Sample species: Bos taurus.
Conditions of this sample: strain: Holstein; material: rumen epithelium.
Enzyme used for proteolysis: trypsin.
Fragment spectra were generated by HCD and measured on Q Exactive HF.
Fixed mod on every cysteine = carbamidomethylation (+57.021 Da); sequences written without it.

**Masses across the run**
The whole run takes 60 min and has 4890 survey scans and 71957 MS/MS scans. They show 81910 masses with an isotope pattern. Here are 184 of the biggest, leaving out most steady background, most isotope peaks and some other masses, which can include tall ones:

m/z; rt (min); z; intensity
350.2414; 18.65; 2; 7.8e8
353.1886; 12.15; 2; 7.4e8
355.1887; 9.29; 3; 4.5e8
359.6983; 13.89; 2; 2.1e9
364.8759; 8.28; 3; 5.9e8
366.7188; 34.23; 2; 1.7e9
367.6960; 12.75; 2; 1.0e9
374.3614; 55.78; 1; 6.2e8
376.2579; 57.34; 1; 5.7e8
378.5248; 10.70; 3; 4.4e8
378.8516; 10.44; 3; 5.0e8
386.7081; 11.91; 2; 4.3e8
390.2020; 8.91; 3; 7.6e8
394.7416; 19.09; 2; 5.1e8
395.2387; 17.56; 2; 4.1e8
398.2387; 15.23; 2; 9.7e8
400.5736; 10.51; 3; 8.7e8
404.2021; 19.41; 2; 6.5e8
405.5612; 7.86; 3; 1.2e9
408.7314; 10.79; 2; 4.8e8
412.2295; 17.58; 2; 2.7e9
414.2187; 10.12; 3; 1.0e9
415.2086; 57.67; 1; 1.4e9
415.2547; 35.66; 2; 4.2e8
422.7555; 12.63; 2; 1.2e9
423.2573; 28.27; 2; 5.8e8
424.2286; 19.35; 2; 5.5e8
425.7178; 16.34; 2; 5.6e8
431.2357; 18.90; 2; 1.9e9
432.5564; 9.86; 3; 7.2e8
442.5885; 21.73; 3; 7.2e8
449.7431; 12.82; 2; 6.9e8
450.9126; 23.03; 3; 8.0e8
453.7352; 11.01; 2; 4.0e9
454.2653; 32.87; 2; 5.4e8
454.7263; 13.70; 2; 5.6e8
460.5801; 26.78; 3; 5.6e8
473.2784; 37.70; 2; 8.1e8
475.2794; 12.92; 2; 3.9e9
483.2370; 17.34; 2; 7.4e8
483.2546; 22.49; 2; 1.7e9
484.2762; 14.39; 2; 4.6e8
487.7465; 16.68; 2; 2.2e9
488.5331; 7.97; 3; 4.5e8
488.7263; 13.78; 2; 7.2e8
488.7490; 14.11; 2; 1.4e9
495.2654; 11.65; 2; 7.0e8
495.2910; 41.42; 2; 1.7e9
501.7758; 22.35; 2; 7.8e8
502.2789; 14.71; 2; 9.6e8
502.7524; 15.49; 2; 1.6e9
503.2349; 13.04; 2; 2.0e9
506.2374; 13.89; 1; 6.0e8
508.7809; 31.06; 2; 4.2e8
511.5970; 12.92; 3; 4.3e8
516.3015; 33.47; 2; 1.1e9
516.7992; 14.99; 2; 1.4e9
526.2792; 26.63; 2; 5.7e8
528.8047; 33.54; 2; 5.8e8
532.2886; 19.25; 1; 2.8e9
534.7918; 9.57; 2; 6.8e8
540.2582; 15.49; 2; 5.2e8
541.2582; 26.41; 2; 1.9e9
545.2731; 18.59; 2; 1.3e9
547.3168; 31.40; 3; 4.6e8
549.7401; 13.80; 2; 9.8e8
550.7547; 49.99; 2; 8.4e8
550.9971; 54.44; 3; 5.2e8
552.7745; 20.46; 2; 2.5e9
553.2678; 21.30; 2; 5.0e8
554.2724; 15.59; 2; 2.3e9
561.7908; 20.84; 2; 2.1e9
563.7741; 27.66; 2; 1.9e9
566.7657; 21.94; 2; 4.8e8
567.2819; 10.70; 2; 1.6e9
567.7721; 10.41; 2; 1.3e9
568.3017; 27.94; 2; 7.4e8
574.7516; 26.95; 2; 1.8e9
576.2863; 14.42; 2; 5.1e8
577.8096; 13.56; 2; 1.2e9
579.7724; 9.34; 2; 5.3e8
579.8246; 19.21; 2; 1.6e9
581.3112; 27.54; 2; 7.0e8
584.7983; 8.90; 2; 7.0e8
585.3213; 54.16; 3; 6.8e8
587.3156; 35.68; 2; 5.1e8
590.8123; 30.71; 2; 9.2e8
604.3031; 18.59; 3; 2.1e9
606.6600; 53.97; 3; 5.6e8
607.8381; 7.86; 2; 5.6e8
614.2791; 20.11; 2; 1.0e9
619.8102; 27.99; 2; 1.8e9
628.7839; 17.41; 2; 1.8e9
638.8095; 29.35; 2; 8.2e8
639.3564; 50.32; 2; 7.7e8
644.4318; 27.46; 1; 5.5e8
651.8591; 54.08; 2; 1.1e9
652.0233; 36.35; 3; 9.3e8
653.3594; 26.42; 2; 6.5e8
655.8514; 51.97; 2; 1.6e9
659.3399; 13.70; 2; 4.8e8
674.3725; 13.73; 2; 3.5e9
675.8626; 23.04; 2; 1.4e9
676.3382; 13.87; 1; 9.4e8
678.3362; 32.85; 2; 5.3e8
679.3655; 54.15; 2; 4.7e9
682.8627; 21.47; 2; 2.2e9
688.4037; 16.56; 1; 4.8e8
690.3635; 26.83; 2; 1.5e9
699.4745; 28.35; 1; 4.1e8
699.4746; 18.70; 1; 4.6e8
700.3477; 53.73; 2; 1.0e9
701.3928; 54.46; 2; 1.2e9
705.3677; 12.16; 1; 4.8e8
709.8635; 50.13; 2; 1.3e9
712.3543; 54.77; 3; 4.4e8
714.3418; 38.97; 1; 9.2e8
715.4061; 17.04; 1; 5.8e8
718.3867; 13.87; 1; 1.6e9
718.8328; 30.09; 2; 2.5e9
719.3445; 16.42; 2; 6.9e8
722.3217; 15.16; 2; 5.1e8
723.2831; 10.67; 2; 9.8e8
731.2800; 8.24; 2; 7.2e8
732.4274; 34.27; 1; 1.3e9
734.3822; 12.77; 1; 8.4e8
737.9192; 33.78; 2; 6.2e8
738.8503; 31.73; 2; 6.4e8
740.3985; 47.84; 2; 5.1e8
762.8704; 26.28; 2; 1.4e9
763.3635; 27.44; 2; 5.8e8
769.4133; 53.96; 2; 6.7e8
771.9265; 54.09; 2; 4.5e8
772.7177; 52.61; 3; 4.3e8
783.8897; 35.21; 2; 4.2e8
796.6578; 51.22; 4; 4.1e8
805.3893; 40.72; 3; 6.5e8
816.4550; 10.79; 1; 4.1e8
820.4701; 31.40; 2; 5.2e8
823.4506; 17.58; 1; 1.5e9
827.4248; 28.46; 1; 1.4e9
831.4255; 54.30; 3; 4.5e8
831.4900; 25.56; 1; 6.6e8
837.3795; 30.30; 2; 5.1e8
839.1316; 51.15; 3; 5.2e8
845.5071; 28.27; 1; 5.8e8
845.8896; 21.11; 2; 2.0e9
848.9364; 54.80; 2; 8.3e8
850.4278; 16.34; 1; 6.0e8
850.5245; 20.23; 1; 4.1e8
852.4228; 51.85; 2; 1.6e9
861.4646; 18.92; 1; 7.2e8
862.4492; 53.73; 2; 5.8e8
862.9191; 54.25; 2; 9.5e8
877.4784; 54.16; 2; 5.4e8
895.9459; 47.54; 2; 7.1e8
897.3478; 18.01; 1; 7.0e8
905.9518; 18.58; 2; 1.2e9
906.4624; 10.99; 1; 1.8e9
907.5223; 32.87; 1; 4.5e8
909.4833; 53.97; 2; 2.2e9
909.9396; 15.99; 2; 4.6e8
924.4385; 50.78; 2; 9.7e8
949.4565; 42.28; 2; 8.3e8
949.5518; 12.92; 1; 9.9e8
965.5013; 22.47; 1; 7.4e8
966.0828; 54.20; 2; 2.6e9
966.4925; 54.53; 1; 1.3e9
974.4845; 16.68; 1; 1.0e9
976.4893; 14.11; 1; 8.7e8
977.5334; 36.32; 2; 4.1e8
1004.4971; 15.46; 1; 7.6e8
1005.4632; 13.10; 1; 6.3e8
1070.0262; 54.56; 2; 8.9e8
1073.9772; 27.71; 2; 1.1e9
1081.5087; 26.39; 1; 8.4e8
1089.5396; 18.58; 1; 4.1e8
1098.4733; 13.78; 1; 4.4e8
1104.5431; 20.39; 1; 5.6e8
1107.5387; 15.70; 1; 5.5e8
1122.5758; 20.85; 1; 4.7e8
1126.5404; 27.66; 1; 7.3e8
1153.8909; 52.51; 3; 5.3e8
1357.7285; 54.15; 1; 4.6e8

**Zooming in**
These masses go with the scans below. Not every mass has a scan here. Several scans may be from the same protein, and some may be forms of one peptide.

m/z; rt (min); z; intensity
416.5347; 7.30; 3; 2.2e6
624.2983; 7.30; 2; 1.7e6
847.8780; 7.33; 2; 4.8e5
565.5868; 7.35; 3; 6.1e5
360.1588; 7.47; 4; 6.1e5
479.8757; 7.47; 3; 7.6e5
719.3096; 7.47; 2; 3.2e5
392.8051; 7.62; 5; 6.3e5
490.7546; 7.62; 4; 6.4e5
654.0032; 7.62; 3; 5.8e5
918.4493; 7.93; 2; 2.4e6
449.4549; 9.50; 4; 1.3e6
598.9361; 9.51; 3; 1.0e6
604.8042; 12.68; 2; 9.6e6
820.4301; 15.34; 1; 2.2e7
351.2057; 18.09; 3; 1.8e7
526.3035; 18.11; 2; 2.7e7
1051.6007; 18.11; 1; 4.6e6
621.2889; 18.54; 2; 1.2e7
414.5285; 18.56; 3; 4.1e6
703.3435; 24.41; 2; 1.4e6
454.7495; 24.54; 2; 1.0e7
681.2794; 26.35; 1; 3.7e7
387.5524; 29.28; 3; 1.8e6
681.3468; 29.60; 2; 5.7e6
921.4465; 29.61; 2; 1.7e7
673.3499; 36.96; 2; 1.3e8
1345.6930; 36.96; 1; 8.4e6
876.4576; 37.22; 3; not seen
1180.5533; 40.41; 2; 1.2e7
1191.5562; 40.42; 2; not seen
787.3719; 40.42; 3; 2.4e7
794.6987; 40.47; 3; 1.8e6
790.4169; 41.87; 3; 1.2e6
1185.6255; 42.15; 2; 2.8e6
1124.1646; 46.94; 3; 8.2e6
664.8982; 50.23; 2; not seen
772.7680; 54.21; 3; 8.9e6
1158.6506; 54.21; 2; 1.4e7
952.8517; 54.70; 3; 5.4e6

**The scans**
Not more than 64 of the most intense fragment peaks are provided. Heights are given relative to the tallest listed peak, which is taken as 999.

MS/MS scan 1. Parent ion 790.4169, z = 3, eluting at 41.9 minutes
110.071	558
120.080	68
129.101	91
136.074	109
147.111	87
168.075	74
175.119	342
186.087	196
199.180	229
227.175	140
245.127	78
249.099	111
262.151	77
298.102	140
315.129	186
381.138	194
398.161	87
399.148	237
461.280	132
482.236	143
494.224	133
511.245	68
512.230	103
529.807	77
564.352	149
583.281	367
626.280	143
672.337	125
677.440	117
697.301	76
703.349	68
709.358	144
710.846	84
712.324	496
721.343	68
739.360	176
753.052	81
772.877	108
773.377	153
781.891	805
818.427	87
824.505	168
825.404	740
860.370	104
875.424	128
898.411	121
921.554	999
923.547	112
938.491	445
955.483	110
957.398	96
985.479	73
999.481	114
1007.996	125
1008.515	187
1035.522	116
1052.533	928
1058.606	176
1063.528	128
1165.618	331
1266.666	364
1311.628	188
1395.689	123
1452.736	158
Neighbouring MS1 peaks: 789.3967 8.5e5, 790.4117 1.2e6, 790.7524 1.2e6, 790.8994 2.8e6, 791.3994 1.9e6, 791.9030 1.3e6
Best candidate: ILQHKDEFNADHPFIYIIR
Reliability: high
Peak assignments: 921.554 y7 | 110.071 imm. H | 175.119 y1 | 199.180 a2 | 1311.628 b11 | 1058.606 y8 | 824.505 y6 | 773.377 b13(2+) | 564.352 y4 | 227.175 b2 | 461.280 y7(2+) | 875.424 y14(2+) | 1063.528 y17-NH3(2+) | 672.337 y16(3+) | 1007.996 y16(2+) | 677.440 y5 | 999.481 y16-NH3(2+) | 136.074 imm. Y | 529.807 y8(2+) | 120.080 imm. F
Probably co-isolated: QGETLNLLETGYSR, charge 2, m/z 790.90; its peaks: 186.087 b2 | 262.151 y2 | 315.129 b3 | 482.236 y4 | 583.281 y5 | 712.324 y6 | 825.404 y7 | 938.491 y8 | 1052.533 y9 | 1165.618 y10 | 1266.666 y11 | 1452.736 y13

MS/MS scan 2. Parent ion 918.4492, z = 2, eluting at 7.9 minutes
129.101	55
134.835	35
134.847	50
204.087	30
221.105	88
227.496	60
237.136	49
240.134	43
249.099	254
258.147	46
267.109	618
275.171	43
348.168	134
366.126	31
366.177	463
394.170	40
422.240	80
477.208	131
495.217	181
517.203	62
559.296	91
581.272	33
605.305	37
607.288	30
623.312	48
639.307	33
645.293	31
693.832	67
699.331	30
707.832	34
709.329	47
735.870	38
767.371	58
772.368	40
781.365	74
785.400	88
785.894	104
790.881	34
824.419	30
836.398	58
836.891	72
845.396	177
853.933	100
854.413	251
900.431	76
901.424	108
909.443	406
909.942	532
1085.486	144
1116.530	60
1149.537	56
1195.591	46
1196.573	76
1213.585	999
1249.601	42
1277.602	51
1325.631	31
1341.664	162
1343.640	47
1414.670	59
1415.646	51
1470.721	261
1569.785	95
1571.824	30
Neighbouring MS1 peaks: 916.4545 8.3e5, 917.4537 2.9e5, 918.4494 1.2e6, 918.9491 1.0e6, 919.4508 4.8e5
Best candidate: no peptide assigned

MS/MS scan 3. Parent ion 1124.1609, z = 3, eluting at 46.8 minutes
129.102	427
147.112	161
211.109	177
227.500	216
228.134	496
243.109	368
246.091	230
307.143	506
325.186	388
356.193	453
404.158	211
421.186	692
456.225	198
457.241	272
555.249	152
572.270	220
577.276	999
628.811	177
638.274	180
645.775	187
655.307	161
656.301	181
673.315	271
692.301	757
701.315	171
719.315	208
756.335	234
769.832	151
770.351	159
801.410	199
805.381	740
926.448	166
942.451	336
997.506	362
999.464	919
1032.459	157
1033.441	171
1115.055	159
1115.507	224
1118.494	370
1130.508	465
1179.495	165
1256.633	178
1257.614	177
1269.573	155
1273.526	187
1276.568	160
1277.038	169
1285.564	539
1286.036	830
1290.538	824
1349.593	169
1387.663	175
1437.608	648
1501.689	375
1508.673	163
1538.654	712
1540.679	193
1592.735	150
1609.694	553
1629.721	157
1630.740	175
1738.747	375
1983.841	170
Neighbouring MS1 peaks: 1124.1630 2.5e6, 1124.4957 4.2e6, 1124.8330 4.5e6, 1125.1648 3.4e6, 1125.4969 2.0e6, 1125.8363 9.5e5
Best candidate: INQTDTKPVQMMNMEATFCMGHIDGVNCK
Reliability: high
Peak assignments: 577.276 y5 | 999.464 y9 | 1290.538 y11 | 692.301 y6 | 805.381 y7 | 1538.654 y13 | 421.186 y3 | 1437.608 y12 | 1609.694 y14 | 307.143 y2 | 228.134 b2 | 1130.508 y10 | 356.193 b3 | 129.102 y1-H2O | 325.186 int. PVQ | 1738.747 y15 | 1118.494 precursor-NH3(3+) | 243.109 int. NQ | 942.451 y8 | 457.241 b4 | 673.315 b6 | 246.091 int. MN | 572.270 b5 | 404.158 y3-NH3 | 719.315 y12(2+) | 801.410 b7 | 456.225 int. PVQM | 645.775 y11(2+) | 1273.526 y11-NH3 | 1256.633 b11 | 628.811 b11(2+) | 211.109 b2-NH3 | 1387.663 b12 | 701.315 int. PVQMMN | 1983.841 y17 | 1277.038 y22-NH3(2+) | 1349.593 y23(2+) | 655.307 b6-H2O | 147.112 y1 | 1032.459 b18-NH3(2+) | 555.249 b5-NH3 | 769.832 y13(2+)

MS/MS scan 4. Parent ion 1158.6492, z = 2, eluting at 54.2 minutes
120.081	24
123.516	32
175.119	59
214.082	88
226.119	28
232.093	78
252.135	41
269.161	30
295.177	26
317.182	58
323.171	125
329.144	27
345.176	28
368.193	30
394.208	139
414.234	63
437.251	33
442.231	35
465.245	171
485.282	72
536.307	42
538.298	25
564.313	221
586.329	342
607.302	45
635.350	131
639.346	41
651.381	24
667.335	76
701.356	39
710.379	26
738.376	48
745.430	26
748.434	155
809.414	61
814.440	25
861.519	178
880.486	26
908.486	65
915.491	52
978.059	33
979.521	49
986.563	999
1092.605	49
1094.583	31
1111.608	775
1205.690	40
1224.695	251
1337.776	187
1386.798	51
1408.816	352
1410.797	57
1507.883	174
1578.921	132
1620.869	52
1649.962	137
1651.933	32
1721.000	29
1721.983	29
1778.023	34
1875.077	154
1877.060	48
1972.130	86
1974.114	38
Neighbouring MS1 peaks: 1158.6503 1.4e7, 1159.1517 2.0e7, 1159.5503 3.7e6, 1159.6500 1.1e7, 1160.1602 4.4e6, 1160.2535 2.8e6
Best candidate: SSGLPPGAAAVALLPVTLDTPVNR
Reliability: high
Peak assignments: 986.563 y20(2+) | 1111.608 y10 | 1408.816 y13 | 586.329 y5 | 1224.695 y11 | 1337.776 y12 | 1507.883 y14 | 465.245 int. PPGAAA | 1875.077 y19 | 394.208 int. PPGAA | 1649.962 y16 | 1578.921 y15 | 323.171 int. PPGA | 214.082 b3-H2O | 1972.130 y20 | 232.093 b3 | 667.335 b8 | 485.282 y4 | 908.486 b11 | 414.234 a5 | 809.414 b10 | 175.119 y1 | 317.182 a4 | 915.491 y8 | 1092.605 b13 | 979.521 b12 | 738.376 b9 | 252.135 int. PPG | 639.346 a8 | 1205.690 b14 | 701.356 y6 | 442.231 b5 | 1778.023 y18 | 978.059 y20-NH3(2+) | 1094.583 y10-NH3 | 368.193 int. PGAAA | 1721.000 y17 | 345.176 b4 | 226.119 int. PGA | 710.379 a9 | 880.486 a11 | 814.440 y7

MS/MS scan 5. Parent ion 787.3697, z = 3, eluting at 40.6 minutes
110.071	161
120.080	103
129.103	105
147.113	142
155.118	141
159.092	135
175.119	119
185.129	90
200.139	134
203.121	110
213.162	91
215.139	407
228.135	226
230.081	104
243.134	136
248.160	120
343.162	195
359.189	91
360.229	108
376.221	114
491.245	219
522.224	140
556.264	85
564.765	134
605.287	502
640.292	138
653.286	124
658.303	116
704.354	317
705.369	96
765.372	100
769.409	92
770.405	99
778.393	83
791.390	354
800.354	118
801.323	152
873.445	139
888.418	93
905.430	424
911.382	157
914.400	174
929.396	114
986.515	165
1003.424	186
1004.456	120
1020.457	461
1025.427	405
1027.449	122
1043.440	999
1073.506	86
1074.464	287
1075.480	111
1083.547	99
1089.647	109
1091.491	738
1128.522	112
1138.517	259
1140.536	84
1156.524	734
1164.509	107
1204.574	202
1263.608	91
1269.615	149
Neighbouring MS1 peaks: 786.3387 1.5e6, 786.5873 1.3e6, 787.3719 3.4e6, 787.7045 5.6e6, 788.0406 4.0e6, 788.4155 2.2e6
Best candidate: ELTDGHFENILADNSVNDQTK
Reliability: high
Peak assignments: 1043.440 b9 | 1091.491 y10 | 1156.524 b10 | 605.287 y5 | 1020.457 y9 | 905.430 y8 | 215.139 a2 | 1025.427 b9-H2O | 791.390 y7 | 704.354 y6 | 1074.464 y10-NH3 | 1138.517 b10-H2O | 228.135 int. NI | 491.245 y4 | 1204.574 y11 | 1003.424 y9-NH3 | 110.071 imm. H | 911.382 b8-H2O | 1269.615 b11 | 147.113 y1 | 522.224 b9(2+) | 243.134 b2 | 200.139 int. NI-CO | 653.286 b6 | 248.160 y2 | 800.354 b7 | 376.221 y3 | 929.396 b8 | 1128.522 a10 | 129.103 y1-H2O | 120.080 imm. F | 359.189 y3-NH3 | 185.129 int. LA

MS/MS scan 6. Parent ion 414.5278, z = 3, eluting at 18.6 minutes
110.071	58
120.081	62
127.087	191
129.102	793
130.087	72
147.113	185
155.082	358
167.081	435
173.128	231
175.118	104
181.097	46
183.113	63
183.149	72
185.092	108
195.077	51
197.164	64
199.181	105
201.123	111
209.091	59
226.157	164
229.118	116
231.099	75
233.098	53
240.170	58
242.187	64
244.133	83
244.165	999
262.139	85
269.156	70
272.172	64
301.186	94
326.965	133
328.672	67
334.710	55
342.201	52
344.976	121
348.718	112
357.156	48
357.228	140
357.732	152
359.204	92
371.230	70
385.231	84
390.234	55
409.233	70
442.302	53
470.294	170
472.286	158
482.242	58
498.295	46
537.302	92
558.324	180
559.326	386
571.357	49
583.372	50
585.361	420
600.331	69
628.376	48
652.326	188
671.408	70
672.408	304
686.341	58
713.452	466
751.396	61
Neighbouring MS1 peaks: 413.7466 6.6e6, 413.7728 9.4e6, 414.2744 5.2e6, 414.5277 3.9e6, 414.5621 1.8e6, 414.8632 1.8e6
Best candidate: EMETVDFKDK
Reliability: fairly high
Peak assignments: 129.102 y1-H2O | 652.326 y5 | 147.113 y1 | 537.302 y4 | 262.139 y2 | 130.087 y1-NH3 | 269.156 y4(2+) | 120.081 imm. F | 751.396 y6 | 482.242 y8-H2O(2+) | 390.234 y3 | 233.098 a2

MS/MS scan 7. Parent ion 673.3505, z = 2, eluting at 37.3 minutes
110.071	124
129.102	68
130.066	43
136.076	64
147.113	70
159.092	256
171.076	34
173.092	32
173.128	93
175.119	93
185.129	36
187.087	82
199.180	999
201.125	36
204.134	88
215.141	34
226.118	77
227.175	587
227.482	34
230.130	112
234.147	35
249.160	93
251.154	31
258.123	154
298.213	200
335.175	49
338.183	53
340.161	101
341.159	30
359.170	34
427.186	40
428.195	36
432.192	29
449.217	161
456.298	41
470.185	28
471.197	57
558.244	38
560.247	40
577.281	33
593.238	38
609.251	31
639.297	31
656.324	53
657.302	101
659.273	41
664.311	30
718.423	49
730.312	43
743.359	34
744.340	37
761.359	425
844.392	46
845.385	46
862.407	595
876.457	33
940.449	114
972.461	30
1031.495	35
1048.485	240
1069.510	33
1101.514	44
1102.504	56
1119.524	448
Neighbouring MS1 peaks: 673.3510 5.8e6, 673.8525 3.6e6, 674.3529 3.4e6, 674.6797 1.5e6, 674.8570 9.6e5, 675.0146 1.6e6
Best candidate: LIAWTSPQNMGK
Reliability: high
Peak assignments: 199.180 a2 | 862.407 y8 | 227.175 b2 | 1119.524 y10 | 761.359 y7 | 159.092 imm. W | 1048.485 y9 | 298.213 b3 | 449.217 y4 | 258.123 int. AW | 230.130 int. AW-CO | 340.161 int. PQN | 657.302 y6-NH3 | 204.134 y2 | 226.118 int. PQ | 147.113 y1 | 129.102 y1-H2O | 1102.504 y10-NH3 | 335.175 y3 | 845.385 y8-NH3 | 844.392 y8-H2O | 1101.514 y10-H2O | 560.247 y5-NH3 | 744.340 y7-NH3 | 185.129 int. IA | 359.170 int. AWT | 577.281 y5 | 341.159 int. AWT-H2O | 432.192 y4-NH3

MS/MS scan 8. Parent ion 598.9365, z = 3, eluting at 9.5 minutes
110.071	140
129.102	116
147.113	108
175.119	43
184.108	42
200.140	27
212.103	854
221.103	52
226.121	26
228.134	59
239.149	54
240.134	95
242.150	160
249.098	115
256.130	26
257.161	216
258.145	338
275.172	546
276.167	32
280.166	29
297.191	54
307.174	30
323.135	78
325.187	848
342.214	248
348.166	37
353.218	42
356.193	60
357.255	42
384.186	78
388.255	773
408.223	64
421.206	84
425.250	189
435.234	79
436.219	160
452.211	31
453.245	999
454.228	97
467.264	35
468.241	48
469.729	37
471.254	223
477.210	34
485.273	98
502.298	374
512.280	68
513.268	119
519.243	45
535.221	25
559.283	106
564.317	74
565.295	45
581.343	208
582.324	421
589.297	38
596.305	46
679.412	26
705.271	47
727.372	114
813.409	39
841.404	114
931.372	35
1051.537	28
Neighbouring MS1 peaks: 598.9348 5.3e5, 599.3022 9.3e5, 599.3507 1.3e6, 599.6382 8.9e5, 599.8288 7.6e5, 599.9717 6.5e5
Best candidate: (+42.01)-MEHHQPEHPAPGETR
Reliability: fairly high
Peak assignments: 110.071 imm. H | 727.372 y7 | 559.283 y5 | 705.271 b5 | 175.119 y1 | 931.372 b7 | 276.167 y2

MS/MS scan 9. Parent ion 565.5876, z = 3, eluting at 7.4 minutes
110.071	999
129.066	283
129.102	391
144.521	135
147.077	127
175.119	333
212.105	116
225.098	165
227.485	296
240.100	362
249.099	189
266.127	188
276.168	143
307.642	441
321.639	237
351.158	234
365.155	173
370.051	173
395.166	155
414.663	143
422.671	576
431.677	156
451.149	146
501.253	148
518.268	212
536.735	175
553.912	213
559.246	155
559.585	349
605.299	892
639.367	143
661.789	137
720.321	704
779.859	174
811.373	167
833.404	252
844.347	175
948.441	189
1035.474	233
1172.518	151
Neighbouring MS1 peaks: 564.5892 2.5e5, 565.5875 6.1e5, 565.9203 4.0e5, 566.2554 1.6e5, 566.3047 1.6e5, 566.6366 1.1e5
Best candidate: EQHQHSDLDSNQTR
Reliability: high
Peak assignments: 110.071 imm. H | 605.299 y5 | 720.321 y6 | 422.671 b7-H2O(2+) | 240.100 b2-H2O | 559.585 precursor-H2O(3+) | 175.119 y1 | 833.404 y7 | 321.639 b5-H2O(2+) | 1035.474 y9 | 518.268 y4 | 948.441 y8 | 266.127 int. QH | 536.735 b9-H2O(2+) | 844.347 b7-H2O | 365.155 b6-H2O(2+) | 225.098 int. HS | 431.677 b7(2+) | 395.166 b3 | 1172.518 y10 | 276.168 y2

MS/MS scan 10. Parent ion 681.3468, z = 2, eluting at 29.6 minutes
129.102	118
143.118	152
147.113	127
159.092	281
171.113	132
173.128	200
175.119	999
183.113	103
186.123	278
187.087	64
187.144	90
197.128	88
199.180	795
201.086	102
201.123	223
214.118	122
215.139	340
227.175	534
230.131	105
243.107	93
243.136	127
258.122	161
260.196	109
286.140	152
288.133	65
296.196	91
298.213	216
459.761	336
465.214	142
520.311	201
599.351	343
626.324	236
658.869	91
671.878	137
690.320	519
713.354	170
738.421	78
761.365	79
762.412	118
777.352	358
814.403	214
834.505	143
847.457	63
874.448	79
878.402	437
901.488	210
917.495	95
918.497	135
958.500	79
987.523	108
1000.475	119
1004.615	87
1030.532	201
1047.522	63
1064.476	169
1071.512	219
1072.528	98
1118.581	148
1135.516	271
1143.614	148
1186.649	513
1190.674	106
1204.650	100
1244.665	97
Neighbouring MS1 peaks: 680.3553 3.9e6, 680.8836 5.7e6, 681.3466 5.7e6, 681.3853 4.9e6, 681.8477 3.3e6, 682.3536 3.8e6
Compared with scan 7, this peptide measures about 15.99 Da heavier. Shared peaks include scan 7's b2, b3 and y1. Moved by the same mass: that scan's y4 to 465.214, y7 to 777.352, y8 to 878.402, y9 to 1064.476, y10 to 1135.516.
Best candidate: LIAWTSPQNM(+15.99)GK
Reliability: high
Peak assignments: 199.180 a2 | 227.175 b2 | 690.320 y6 | 878.402 y8 | 777.352 y7 | 159.092 imm. W | 186.123 y2-H2O | 1135.516 y10 | 626.324 y6-CH4SO | 298.213 b3 | 814.403 y8-CH4SO | 713.354 y7-CH4SO | 1064.476 y9 | 286.140 int. TSP | 465.214 y4 | 147.113 y1 | 129.102 y1-H2O

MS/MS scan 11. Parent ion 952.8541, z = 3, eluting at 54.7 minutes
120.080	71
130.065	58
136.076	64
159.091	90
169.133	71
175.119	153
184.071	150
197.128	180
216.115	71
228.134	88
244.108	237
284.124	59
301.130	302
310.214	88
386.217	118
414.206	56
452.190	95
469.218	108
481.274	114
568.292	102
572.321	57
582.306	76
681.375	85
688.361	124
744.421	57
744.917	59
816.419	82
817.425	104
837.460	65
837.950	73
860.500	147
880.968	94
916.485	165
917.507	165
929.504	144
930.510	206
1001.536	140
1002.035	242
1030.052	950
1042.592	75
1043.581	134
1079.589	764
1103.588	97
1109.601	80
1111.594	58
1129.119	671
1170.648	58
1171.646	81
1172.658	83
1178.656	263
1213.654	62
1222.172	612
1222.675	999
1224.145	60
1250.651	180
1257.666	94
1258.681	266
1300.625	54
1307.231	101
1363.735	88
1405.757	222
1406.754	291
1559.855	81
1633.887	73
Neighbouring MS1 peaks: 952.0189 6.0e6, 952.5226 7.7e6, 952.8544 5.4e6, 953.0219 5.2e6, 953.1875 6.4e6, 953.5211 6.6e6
Best candidate: GWGISVVVGVAASGEEIATRPFQLVTGR
Reliability: high
Peak assignments: 1222.675 y24(2+)+i | 1030.052 y20(2+) | 1079.589 y21(2+) | 1129.119 y22(2+) | 1222.172 y24(2+) | 301.130 b3 | 1178.656 y23(2+) | 1002.035 y19(2+)+i | 244.108 b2 | 916.485 y17(2+) | 175.119 y1 | 1001.536 y19(2+) | 1307.231 y26(2+) | 880.968 y16(2+) | 159.091 imm. W | 228.134 int. GVA | 681.375 b7-H2O | 582.306 b6-H2O | 216.115 a2 | 120.080 imm. F | 837.460 y15(2+) | 1213.654 y24-NH3(2+) | 744.917 y13(2+)+i | 744.421 y13(2+)

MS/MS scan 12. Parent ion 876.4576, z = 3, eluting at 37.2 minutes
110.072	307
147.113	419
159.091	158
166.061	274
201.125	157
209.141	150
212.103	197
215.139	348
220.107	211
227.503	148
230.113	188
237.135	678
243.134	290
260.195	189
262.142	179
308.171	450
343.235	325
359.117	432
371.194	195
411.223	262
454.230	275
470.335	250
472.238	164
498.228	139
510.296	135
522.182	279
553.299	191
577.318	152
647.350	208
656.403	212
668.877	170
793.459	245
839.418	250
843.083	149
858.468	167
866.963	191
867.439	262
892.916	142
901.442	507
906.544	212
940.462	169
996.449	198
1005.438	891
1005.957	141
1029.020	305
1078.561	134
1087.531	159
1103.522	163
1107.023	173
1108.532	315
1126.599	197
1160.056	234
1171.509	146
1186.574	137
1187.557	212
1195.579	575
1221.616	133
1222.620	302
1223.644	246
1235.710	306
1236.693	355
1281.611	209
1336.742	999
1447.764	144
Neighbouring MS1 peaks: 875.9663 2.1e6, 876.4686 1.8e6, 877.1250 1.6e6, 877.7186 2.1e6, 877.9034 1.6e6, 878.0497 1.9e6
Best candidate: LEQTVSMATTTQPLTQHLHVTYK
Reliability: fairly high
Peak assignments: 1336.742 y11 | 147.113 y1 | 215.139 a2 | 110.072 imm. H | 1029.020 y18(2+) | 243.134 b2 | 454.230 b4-H2O | 411.223 y3 | 647.350 y5 | 1126.599 y9 | 371.194 b3 | 553.299 b5-H2O | 668.877 y11(2+) | 472.238 b4 | 1447.764 y12-NH3 | 510.296 y4 | 1078.561 y19(2+)

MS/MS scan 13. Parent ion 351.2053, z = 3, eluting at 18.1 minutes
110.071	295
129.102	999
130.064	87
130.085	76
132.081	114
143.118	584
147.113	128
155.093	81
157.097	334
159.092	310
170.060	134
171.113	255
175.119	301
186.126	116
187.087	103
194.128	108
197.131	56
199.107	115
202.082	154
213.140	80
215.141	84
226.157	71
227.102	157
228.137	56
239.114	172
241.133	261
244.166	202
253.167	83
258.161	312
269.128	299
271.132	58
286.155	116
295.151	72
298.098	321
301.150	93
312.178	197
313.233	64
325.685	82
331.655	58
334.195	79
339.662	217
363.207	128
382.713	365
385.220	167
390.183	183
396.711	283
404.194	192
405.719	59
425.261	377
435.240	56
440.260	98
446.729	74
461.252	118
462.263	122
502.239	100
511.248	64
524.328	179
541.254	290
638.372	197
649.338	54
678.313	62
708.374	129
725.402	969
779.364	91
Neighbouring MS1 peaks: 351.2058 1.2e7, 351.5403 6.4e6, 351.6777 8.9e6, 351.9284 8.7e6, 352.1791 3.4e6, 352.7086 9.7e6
Best candidate: GVAVSNVIHR
Reliability: high
Peak assignments: 129.102 a2 | 725.402 y6 | 425.261 y3 | 157.097 b2 | 175.119 y1 | 110.071 imm. H | 638.372 y5 | 312.178 y2 | 524.328 y4 | 708.374 y6-NH3 | 363.207 y6(2+) | 301.150 int. VSN | 295.151 y2-NH3 | 511.248 b6-NH3 | 228.137 b3

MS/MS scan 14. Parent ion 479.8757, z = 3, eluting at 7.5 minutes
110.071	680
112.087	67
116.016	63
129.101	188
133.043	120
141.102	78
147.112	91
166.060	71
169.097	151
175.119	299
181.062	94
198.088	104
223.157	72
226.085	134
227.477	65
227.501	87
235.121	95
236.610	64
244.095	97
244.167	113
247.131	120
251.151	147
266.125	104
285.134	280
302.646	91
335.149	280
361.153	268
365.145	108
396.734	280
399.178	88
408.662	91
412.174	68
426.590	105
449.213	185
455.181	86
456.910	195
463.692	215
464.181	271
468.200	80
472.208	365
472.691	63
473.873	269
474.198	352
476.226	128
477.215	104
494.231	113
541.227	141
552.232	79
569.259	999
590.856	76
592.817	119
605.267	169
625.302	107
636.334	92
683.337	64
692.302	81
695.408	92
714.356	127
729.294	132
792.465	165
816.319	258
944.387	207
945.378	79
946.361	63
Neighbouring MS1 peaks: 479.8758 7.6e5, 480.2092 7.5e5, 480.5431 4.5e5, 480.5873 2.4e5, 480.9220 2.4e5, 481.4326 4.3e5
Best candidate: QDLHQSCPHCR
Reliability: high
Peak assignments: 569.259 y4 | 110.071 imm. H | 472.208 y3 | 474.198 precursor-NH3(3+) | 175.119 y1 | 285.134 y4(2+) | 335.149 y2 | 464.181 y7-NH3(2+) | 473.873 precursor-H2O(3+) | 361.153 y8(3+) | 816.319 y6 | 463.692 y7-H2O(2+) | 944.387 y7 | 605.267 b5-NH3 | 251.151 int. LH | 541.227 y8(2+) | 226.085 b2-H2O | 729.294 y5 | 476.226 b4-H2O | 133.043 imm. C(cam) | 494.231 b4 | 365.145 y5(2+) | 477.215 b4-NH3 | 266.125 int. HQ | 244.095 b2 | 235.121 int. PH | 302.646 b5-H2O(2+) | 408.662 y6(2+) | 455.181 y3-NH3 | 692.302 b6-NH3 | 552.232 b9(2+) | 223.157 int. LH-CO | 112.087 imm. R-NH3 | 236.610 y3(2+) | 472.691 y7(2+)

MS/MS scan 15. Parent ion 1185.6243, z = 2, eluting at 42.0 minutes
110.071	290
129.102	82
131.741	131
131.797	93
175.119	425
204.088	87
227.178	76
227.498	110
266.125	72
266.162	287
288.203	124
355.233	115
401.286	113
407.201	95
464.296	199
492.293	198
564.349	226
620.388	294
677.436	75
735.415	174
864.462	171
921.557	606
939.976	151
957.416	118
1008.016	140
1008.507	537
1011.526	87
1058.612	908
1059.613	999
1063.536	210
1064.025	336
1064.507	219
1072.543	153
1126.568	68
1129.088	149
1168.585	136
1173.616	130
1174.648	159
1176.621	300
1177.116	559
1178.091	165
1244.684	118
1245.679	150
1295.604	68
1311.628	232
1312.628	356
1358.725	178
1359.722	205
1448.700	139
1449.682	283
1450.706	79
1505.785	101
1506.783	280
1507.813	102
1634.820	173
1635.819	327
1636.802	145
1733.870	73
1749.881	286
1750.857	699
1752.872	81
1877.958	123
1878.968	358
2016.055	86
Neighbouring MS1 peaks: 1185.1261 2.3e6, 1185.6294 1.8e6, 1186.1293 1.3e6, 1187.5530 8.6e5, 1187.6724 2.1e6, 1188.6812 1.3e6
Compared with scan 1, the neutral mass is about 1.01 Da heavier. Recurring here: scan 1's b2, y1, y4, y5, y7 and y8. Moved by the same mass, divided by the ion's charge: that scan's b11 to 1312.628, y16(2+) to 1008.507.
Best candidate: ILQHKDEFN(+0.98)ADHPFIYIIR
Reliability: fairly high
Peak assignments: 1059.613 y8+i | 1058.612 y8 | 1750.857 y14 | 921.557 y7 | 1177.116 precursor-NH3(2+) | 1008.507 y16(2+) | 175.119 y1 | 1878.968 y15 | 1312.628 b11 | 1064.025 y17-NH3(2+) | 1635.819 y13 | 1176.621 precursor-H2O(2+) | 620.388 b5 | 110.071 imm. H | 266.162 int. HK | 1449.682 b12 | 1506.783 y12 | 564.349 y4 | 1063.536 y17-H2O(2+) | 1359.722 y11 | 464.296 a4 | 492.293 b4 | 735.415 b6 | 864.462 b7 | 1072.543 y17(2+) | 939.976 y15(2+) | 1245.679 y10+i | 1129.088 y18(2+) | 288.203 y2 | 1244.684 y10 | 355.233 b3 | 401.286 y3 | 1011.526 b8 | 227.178 b2 | 677.436 y5 | 266.125 int. QH | 1295.604 b11-NH3 | 1126.568 b9

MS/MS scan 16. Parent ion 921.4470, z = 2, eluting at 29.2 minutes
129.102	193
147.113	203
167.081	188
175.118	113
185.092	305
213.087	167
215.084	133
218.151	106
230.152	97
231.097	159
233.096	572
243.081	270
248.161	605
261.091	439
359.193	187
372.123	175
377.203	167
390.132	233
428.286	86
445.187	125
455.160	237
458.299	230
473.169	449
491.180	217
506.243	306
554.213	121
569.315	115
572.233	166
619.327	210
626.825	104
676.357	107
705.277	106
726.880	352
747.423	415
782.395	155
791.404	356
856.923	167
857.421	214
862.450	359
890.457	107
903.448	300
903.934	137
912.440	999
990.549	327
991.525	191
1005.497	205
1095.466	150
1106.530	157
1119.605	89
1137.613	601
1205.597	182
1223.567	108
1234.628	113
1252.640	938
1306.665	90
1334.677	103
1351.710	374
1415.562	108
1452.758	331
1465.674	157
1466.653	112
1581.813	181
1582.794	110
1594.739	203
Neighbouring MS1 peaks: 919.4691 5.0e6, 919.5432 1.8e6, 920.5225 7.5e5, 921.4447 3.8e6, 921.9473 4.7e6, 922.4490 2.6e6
Compared with scan 6, the neutral mass is about 600.32 Da heavier. Recurring here: scan 6's y1. Moved by the same mass, divided by the ion's charge: scan 6's y2 to 862.450 (y7 here), y3 to 990.549 (y8 here), y4 to 1137.613 (y9 here), y4(2+) to 569.315 (y9(2+) here), y5 to 1252.640 (y10 here).
Best candidate: EMETVDFKDKLEETK
Reliability: high
Peak assignments: 912.440 precursor-H2O(2+) | 1252.640 y10 | 248.161 y2 | 1137.613 y9 | 233.096 a2 | 473.169 b4-H2O | 261.091 b2 | 747.423 y6 | 1351.710 y11 | 862.450 y7 | 791.404 y13(2+) | 726.880 y12(2+) | 1452.758 y12 | 990.549 y8 | 506.243 y4 | 243.081 b2-H2O | 390.132 b3 | 491.180 b4 | 857.421 y14(2+)+i | 619.327 y5 | 1594.739 b13 | 147.113 y1 | 129.102 y1-H2O | 359.193 y3-H2O | 1581.813 y13 | 372.123 b3-H2O | 213.087 int. ET-H2O | 856.923 y14(2+) | 377.203 y3 | 572.233 b5-H2O | 231.097 int. ET | 1465.674 b12 | 782.395 y13-H2O(2+) | 1095.466 b9 | 569.315 y9(2+) | 1234.628 y10-H2O | 1223.567 b10 | 676.357 y11(2+) | 705.277 b6 | 626.825 y10(2+) | 1334.677 y11-NH3 | 230.152 y2-H2O | 1119.605 y9-H2O

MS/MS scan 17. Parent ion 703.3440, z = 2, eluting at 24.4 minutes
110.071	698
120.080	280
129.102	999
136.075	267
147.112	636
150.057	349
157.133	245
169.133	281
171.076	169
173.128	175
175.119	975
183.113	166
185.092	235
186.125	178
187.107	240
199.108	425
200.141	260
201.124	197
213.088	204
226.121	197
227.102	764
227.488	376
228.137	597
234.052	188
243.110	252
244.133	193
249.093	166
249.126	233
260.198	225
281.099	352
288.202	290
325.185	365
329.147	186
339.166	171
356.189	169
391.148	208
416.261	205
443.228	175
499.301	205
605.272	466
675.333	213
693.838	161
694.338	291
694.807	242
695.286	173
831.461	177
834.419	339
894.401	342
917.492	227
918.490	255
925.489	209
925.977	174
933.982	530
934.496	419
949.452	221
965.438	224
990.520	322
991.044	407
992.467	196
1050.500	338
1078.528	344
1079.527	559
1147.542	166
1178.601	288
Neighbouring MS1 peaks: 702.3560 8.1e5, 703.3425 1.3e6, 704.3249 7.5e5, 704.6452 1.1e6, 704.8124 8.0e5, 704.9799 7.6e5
Best candidate: INQTDTKPVQMM
Reliability: high
Peak assignments: 228.137 b2 | 605.272 y5 | 281.099 y2 | 150.057 y1 | 834.419 y7 | 1050.500 y9 | 694.338 precursor-H2O(2+) | 200.141 a2 | 949.452 y8 | 391.148 y3-H2O | 339.166 b3-NH3 | 356.189 b3

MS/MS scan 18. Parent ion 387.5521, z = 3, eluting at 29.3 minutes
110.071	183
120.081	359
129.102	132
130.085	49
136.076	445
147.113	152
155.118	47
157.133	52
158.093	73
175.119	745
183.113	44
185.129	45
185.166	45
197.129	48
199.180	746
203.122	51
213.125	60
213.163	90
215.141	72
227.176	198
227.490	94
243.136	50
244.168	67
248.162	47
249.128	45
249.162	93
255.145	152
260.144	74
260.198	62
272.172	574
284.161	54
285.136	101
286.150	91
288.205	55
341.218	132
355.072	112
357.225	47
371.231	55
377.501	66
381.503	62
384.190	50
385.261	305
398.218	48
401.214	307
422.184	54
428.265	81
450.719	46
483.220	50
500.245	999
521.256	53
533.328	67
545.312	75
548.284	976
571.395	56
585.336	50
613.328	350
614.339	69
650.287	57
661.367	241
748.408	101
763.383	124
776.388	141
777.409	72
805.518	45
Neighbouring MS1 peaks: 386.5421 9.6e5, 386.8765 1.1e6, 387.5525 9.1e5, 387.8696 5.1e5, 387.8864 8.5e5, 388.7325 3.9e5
Best candidate: REVDLYLPR
Reliability: high
Peak assignments: 500.245 b4 | 175.119 y1 | 272.172 y2 | 136.076 imm. Y | 613.328 b5 | 385.261 y3 | 255.145 y2-NH3 | 776.388 b6 | 286.150 b2 | 158.093 y1-NH3 | 483.220 b4-NH3 | 585.336 a5 | 357.225 a3

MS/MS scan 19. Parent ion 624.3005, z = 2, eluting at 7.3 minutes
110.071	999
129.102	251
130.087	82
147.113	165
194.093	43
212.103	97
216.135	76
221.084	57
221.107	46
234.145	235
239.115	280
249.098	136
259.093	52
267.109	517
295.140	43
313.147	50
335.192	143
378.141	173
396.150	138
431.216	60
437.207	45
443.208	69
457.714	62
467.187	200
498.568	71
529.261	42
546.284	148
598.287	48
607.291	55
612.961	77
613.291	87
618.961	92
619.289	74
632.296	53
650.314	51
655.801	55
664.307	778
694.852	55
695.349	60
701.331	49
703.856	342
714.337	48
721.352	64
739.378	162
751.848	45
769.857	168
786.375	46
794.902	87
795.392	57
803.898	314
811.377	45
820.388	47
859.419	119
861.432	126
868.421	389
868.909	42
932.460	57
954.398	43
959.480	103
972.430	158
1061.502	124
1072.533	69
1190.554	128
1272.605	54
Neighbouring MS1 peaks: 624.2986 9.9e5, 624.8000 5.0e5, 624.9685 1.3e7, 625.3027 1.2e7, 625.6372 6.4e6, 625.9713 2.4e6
Best candidate: FKEEHTAEEK
Reliability: fairly high
Peak assignments: 110.071 imm. H | 129.102 y1-H2O | 147.113 y1 | 972.430 b8 | 130.087 y1-NH3 | 714.337 y6 | 954.398 y8-H2O

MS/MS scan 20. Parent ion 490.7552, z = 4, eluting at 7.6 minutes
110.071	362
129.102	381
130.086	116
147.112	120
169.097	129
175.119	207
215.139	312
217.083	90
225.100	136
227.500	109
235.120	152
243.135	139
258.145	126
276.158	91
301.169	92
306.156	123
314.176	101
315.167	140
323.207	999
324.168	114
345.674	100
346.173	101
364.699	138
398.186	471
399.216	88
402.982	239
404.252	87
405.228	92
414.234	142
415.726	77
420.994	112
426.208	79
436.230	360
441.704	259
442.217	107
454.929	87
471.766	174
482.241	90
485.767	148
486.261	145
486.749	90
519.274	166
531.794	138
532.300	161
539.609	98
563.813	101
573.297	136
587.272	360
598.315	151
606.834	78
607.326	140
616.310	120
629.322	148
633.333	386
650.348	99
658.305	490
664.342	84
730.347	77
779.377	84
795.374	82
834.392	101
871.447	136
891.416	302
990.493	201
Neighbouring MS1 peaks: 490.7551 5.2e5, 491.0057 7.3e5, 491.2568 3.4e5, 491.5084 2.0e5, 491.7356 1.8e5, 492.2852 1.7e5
Best candidate: LETHRPHVVGSGGNDKEK
Reliability: high
Peak assignments: 633.333 y5 | 129.102 y1-H2O | 110.071 imm. H | 436.230 b7(2+) | 215.139 a2 | 891.416 y9 | 990.493 y10 | 519.274 y4 | 598.315 b11-H2O(2+) | 485.767 b8(2+) | 486.261 precursor-H2O(4+) | 607.326 b11(2+) | 243.135 b2 | 573.297 y16(3+) | 871.447 b7 | 258.145 y2-H2O | 616.310 y17(3+) | 147.112 y1 | 130.086 y1-NH3 | 834.392 y8 | 563.813 b10(2+) | 345.674 y6(2+) | 539.609 y15(3+) | 276.158 y2 | 486.749 y10-H2O(2+) | 404.252 y3 | 664.342 b13(2+) | 730.347 y7-NH3

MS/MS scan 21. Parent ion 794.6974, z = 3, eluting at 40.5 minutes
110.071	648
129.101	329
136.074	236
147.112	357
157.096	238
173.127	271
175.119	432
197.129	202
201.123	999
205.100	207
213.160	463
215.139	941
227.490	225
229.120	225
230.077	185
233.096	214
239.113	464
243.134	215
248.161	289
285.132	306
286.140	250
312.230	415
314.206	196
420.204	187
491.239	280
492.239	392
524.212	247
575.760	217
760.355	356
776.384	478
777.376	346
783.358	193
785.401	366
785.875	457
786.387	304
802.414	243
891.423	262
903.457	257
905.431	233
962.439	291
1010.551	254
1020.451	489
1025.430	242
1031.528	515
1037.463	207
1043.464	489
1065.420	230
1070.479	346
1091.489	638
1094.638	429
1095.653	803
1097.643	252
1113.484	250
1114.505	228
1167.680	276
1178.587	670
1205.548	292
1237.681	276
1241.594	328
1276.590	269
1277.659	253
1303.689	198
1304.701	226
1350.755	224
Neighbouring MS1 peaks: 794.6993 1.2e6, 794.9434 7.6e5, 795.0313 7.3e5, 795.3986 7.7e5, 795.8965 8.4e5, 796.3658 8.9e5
Best candidate: ELTDGHFENILADNSVNDQTK and a sodium ion in place of a proton (+21.982 Da), position not fixed by the fragments
Reliability: low
Peak assignments: 215.139 a2 | 110.071 imm. H | 1091.489 y10 | 1020.451 y9 | 492.239 int. E(+21.98)NIL | 147.112 y1 | 1070.479 y19(2+) | 129.101 y1-H2O | 962.439 y17(2+) | 248.161 y2 | 491.239 y4 | 524.212 b9-H2O(2+) | 905.431 y8 | 1065.420 b9 | 243.134 b2 | 783.358 y14-NH3(2+)

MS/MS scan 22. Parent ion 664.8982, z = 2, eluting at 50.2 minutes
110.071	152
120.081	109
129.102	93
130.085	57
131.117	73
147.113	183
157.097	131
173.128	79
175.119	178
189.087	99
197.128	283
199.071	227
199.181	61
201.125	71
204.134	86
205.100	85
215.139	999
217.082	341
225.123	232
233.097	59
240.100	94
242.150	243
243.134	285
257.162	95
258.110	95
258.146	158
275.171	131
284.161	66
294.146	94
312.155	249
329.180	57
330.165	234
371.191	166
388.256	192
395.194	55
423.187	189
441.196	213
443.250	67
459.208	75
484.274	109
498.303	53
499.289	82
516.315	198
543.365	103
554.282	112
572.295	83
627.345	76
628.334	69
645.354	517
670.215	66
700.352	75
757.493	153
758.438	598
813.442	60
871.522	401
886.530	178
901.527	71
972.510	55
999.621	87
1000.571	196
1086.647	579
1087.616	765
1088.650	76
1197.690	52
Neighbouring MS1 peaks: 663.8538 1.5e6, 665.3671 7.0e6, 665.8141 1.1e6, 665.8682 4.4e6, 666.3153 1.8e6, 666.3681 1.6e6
Best candidate: IQ(+0.98)SLETLGVLVR
Reliability: medium
Lower-ranked matches: IQSLETLGVLVR via the M+1 peak (very low)
The 1 Da shift has two readings: isotope or deamidation.
Peak assignments for the leading candidate: 215.139 a2 | 1086.647 y10 | 243.134 b2 | 312.155 b3-H2O | 330.165 b3 | 225.123 b2-H2O | 175.119 y1 | 886.530 y8 | 757.493 y7 | 554.282 b5-H2O | 543.365 y5 | 257.162 y2-NH3 | 999.621 y9 | 572.295 b5 | 459.208 int. Q(+0.98)SLE | 443.250 b4 | 1197.690 y11-H2O

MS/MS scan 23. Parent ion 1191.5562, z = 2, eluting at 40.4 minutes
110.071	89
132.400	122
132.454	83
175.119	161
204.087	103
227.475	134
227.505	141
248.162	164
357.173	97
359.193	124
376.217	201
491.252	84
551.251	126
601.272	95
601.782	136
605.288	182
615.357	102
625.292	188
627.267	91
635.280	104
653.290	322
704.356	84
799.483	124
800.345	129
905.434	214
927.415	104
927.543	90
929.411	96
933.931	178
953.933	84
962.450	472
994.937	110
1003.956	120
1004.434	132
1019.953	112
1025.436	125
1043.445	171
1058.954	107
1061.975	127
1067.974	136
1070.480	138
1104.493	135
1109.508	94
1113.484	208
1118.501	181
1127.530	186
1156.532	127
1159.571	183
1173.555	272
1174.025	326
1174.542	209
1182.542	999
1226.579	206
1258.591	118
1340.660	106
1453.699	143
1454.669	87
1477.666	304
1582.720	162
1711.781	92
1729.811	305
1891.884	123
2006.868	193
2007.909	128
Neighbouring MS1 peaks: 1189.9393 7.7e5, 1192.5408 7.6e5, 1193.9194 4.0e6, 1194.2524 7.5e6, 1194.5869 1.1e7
Compared with scan 5, this peptide measures about 22.01 Da heavier. Shared peaks include that scan's b9, b10, y2, y3, y4, y5, y6 and y8. Shifted by that mass: that scan's y10 to 1113.484, y11 to 1226.579.
Best candidate: ELTDGHFENILADNSVNDQTK plus a sodium ion in place of a proton (+21.982 Da), site not determined
Reliability: fairly high
Peak assignments: 1182.542 precursor-H2O(2+) | 962.450 y17(2+) | 653.290 b6 | 1729.811 y15 | 1477.666 b13 | 905.434 y8 | 1113.484 y10 | 1226.579 y11 | 376.217 y3 | 2006.868 b18 | 605.288 y5 | 1118.501 b20(2+) | 933.931 y16(2+) | 1043.445 b9 | 248.162 y2 | 1582.720 y14 | 1453.699 y13 | 1070.480 y19(2+) | 1067.974 b19(2+) | 800.345 b7 | 1156.532 b10 | 1061.975 y19-NH3(2+) | 1025.436 b9-H2O | 359.193 y3-NH3 | 1891.884 b17 | 1003.956 b18(2+) | 1019.953 y18(2+) | 994.937 b18-H2O(2+) | 1058.954 b19-H2O(2+) | 1340.660 b12 | 635.280 b6-H2O | 929.411 b8 | 1109.508 b20-H2O(2+) | 1711.781 y15-H2O | 110.071 imm. H | 491.252 y4 | 704.356 y6 | 953.933 y17-NH3(2+)

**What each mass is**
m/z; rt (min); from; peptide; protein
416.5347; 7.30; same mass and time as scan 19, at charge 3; FKEEHTAEEK; Serpin domain-containing protein (F1MMS7)
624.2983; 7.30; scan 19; FKEEHTAEEK; Serpin domain-containing protein (F1MMS7)
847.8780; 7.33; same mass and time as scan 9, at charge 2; EQHQHSDLDSNQTR; CKAP5
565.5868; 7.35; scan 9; EQHQHSDLDSNQTR; CKAP5
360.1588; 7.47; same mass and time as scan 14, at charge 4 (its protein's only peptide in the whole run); QDLHQSCPHCR; SMYD5 (rests on one peptide)
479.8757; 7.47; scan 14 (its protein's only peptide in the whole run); QDLHQSCPHCR; SMYD5 (rests on one peptide)
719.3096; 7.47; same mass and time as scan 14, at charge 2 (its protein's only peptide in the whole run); QDLHQSCPHCR; SMYD5 (rests on one peptide)
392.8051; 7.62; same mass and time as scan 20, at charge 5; LETHRPHVVGSGGNDKEK; MARK2
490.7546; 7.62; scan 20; LETHRPHVVGSGGNDKEK; MARK2
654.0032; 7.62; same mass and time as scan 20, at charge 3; LETHRPHVVGSGGNDKEK; MARK2
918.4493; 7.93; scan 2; unknown; -
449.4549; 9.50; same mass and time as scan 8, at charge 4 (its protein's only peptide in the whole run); (+42.01)-MEHHQPEHPAPGETR; MINDY1 (rests on one peptide)
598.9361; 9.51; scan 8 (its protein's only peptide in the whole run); (+42.01)-MEHHQPEHPAPGETR; MINDY1 (rests on one peptide)
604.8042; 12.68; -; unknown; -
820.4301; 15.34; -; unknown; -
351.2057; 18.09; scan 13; GVAVSNVIHR; SERPINB5
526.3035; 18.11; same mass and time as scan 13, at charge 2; GVAVSNVIHR; SERPINB5
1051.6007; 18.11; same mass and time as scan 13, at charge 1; GVAVSNVIHR; SERPINB5
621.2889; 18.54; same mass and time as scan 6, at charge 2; EMETVDFKDK; SERPINB5
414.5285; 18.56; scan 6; EMETVDFKDK; SERPINB5
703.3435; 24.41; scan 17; INQTDTKPVQMM; SERPINB5
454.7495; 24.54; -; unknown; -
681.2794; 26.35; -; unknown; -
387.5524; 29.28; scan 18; REVDLYLPR; Serpin domain-containing protein (F1MMS7)
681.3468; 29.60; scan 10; LIAWTSPQNM(+15.99)GK; Serpin domain-containing protein (F1MMS7)
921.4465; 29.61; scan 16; EMETVDFKDKLEETK; SERPINB5
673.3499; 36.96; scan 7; LIAWTSPQNMGK; Serpin domain-containing protein (F1MMS7)
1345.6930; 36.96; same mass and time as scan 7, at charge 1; LIAWTSPQNMGK; Serpin domain-containing protein (F1MMS7)
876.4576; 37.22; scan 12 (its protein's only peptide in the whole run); LEQTVSMATTTQPLTQHLHVTYK; THAP4 (rests on one peptide)
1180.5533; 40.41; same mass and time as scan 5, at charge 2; ELTDGHFENILADNSVNDQTK; SERPINB5
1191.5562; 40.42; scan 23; ELTDGHFENILADNSVNDQTK with a sodium ion in place of a proton (+21.982 Da) (unlocalised); SERPINB5
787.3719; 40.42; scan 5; ELTDGHFENILADNSVNDQTK; SERPINB5
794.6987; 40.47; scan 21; ELTDGHFENILADNSVNDQTK + a sodium ion in place of a proton (+21.982 Da) (site open) (only a guess); SERPINB5, if the peptide is right
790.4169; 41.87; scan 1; ILQHKDEFNADHPFIYIIR; SERPINB5
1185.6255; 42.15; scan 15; ILQHKDEFN(+0.98)ADHPFIYIIR; SERPINB5
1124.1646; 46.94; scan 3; INQTDTKPVQMMNMEATFCMGHIDGVNCK; SERPINB5
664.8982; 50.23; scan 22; IQ(+0.98)SLETLGVLVR (uncertain); IPO4
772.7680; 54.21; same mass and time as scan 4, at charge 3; SSGLPPGAAAVALLPVTLDTPVNR; QDPR
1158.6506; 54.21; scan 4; SSGLPPGAAAVALLPVTLDTPVNR; QDPR
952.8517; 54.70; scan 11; GWGISVVVGVAASGEEIATRPFQLVTGR; ADH5

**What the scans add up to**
- Scans 1, 3, 5, 6, 13, 15, 16, 17 and 23: 7 peptides of Serpin B5 (SERPINB5, A0A3Q1NF64). These scans cover residues 159-173, 182-202, 231-259, 356-365 and 385-403 of its 419 residues. Scan 21 may belong here too.
- Scans 7, 10, 18 and 19: 3 peptides of Serpin domain-containing protein (LOC786410, F1MMS7). These scans cover residues 223-232 and 299-319 of its 423 residues.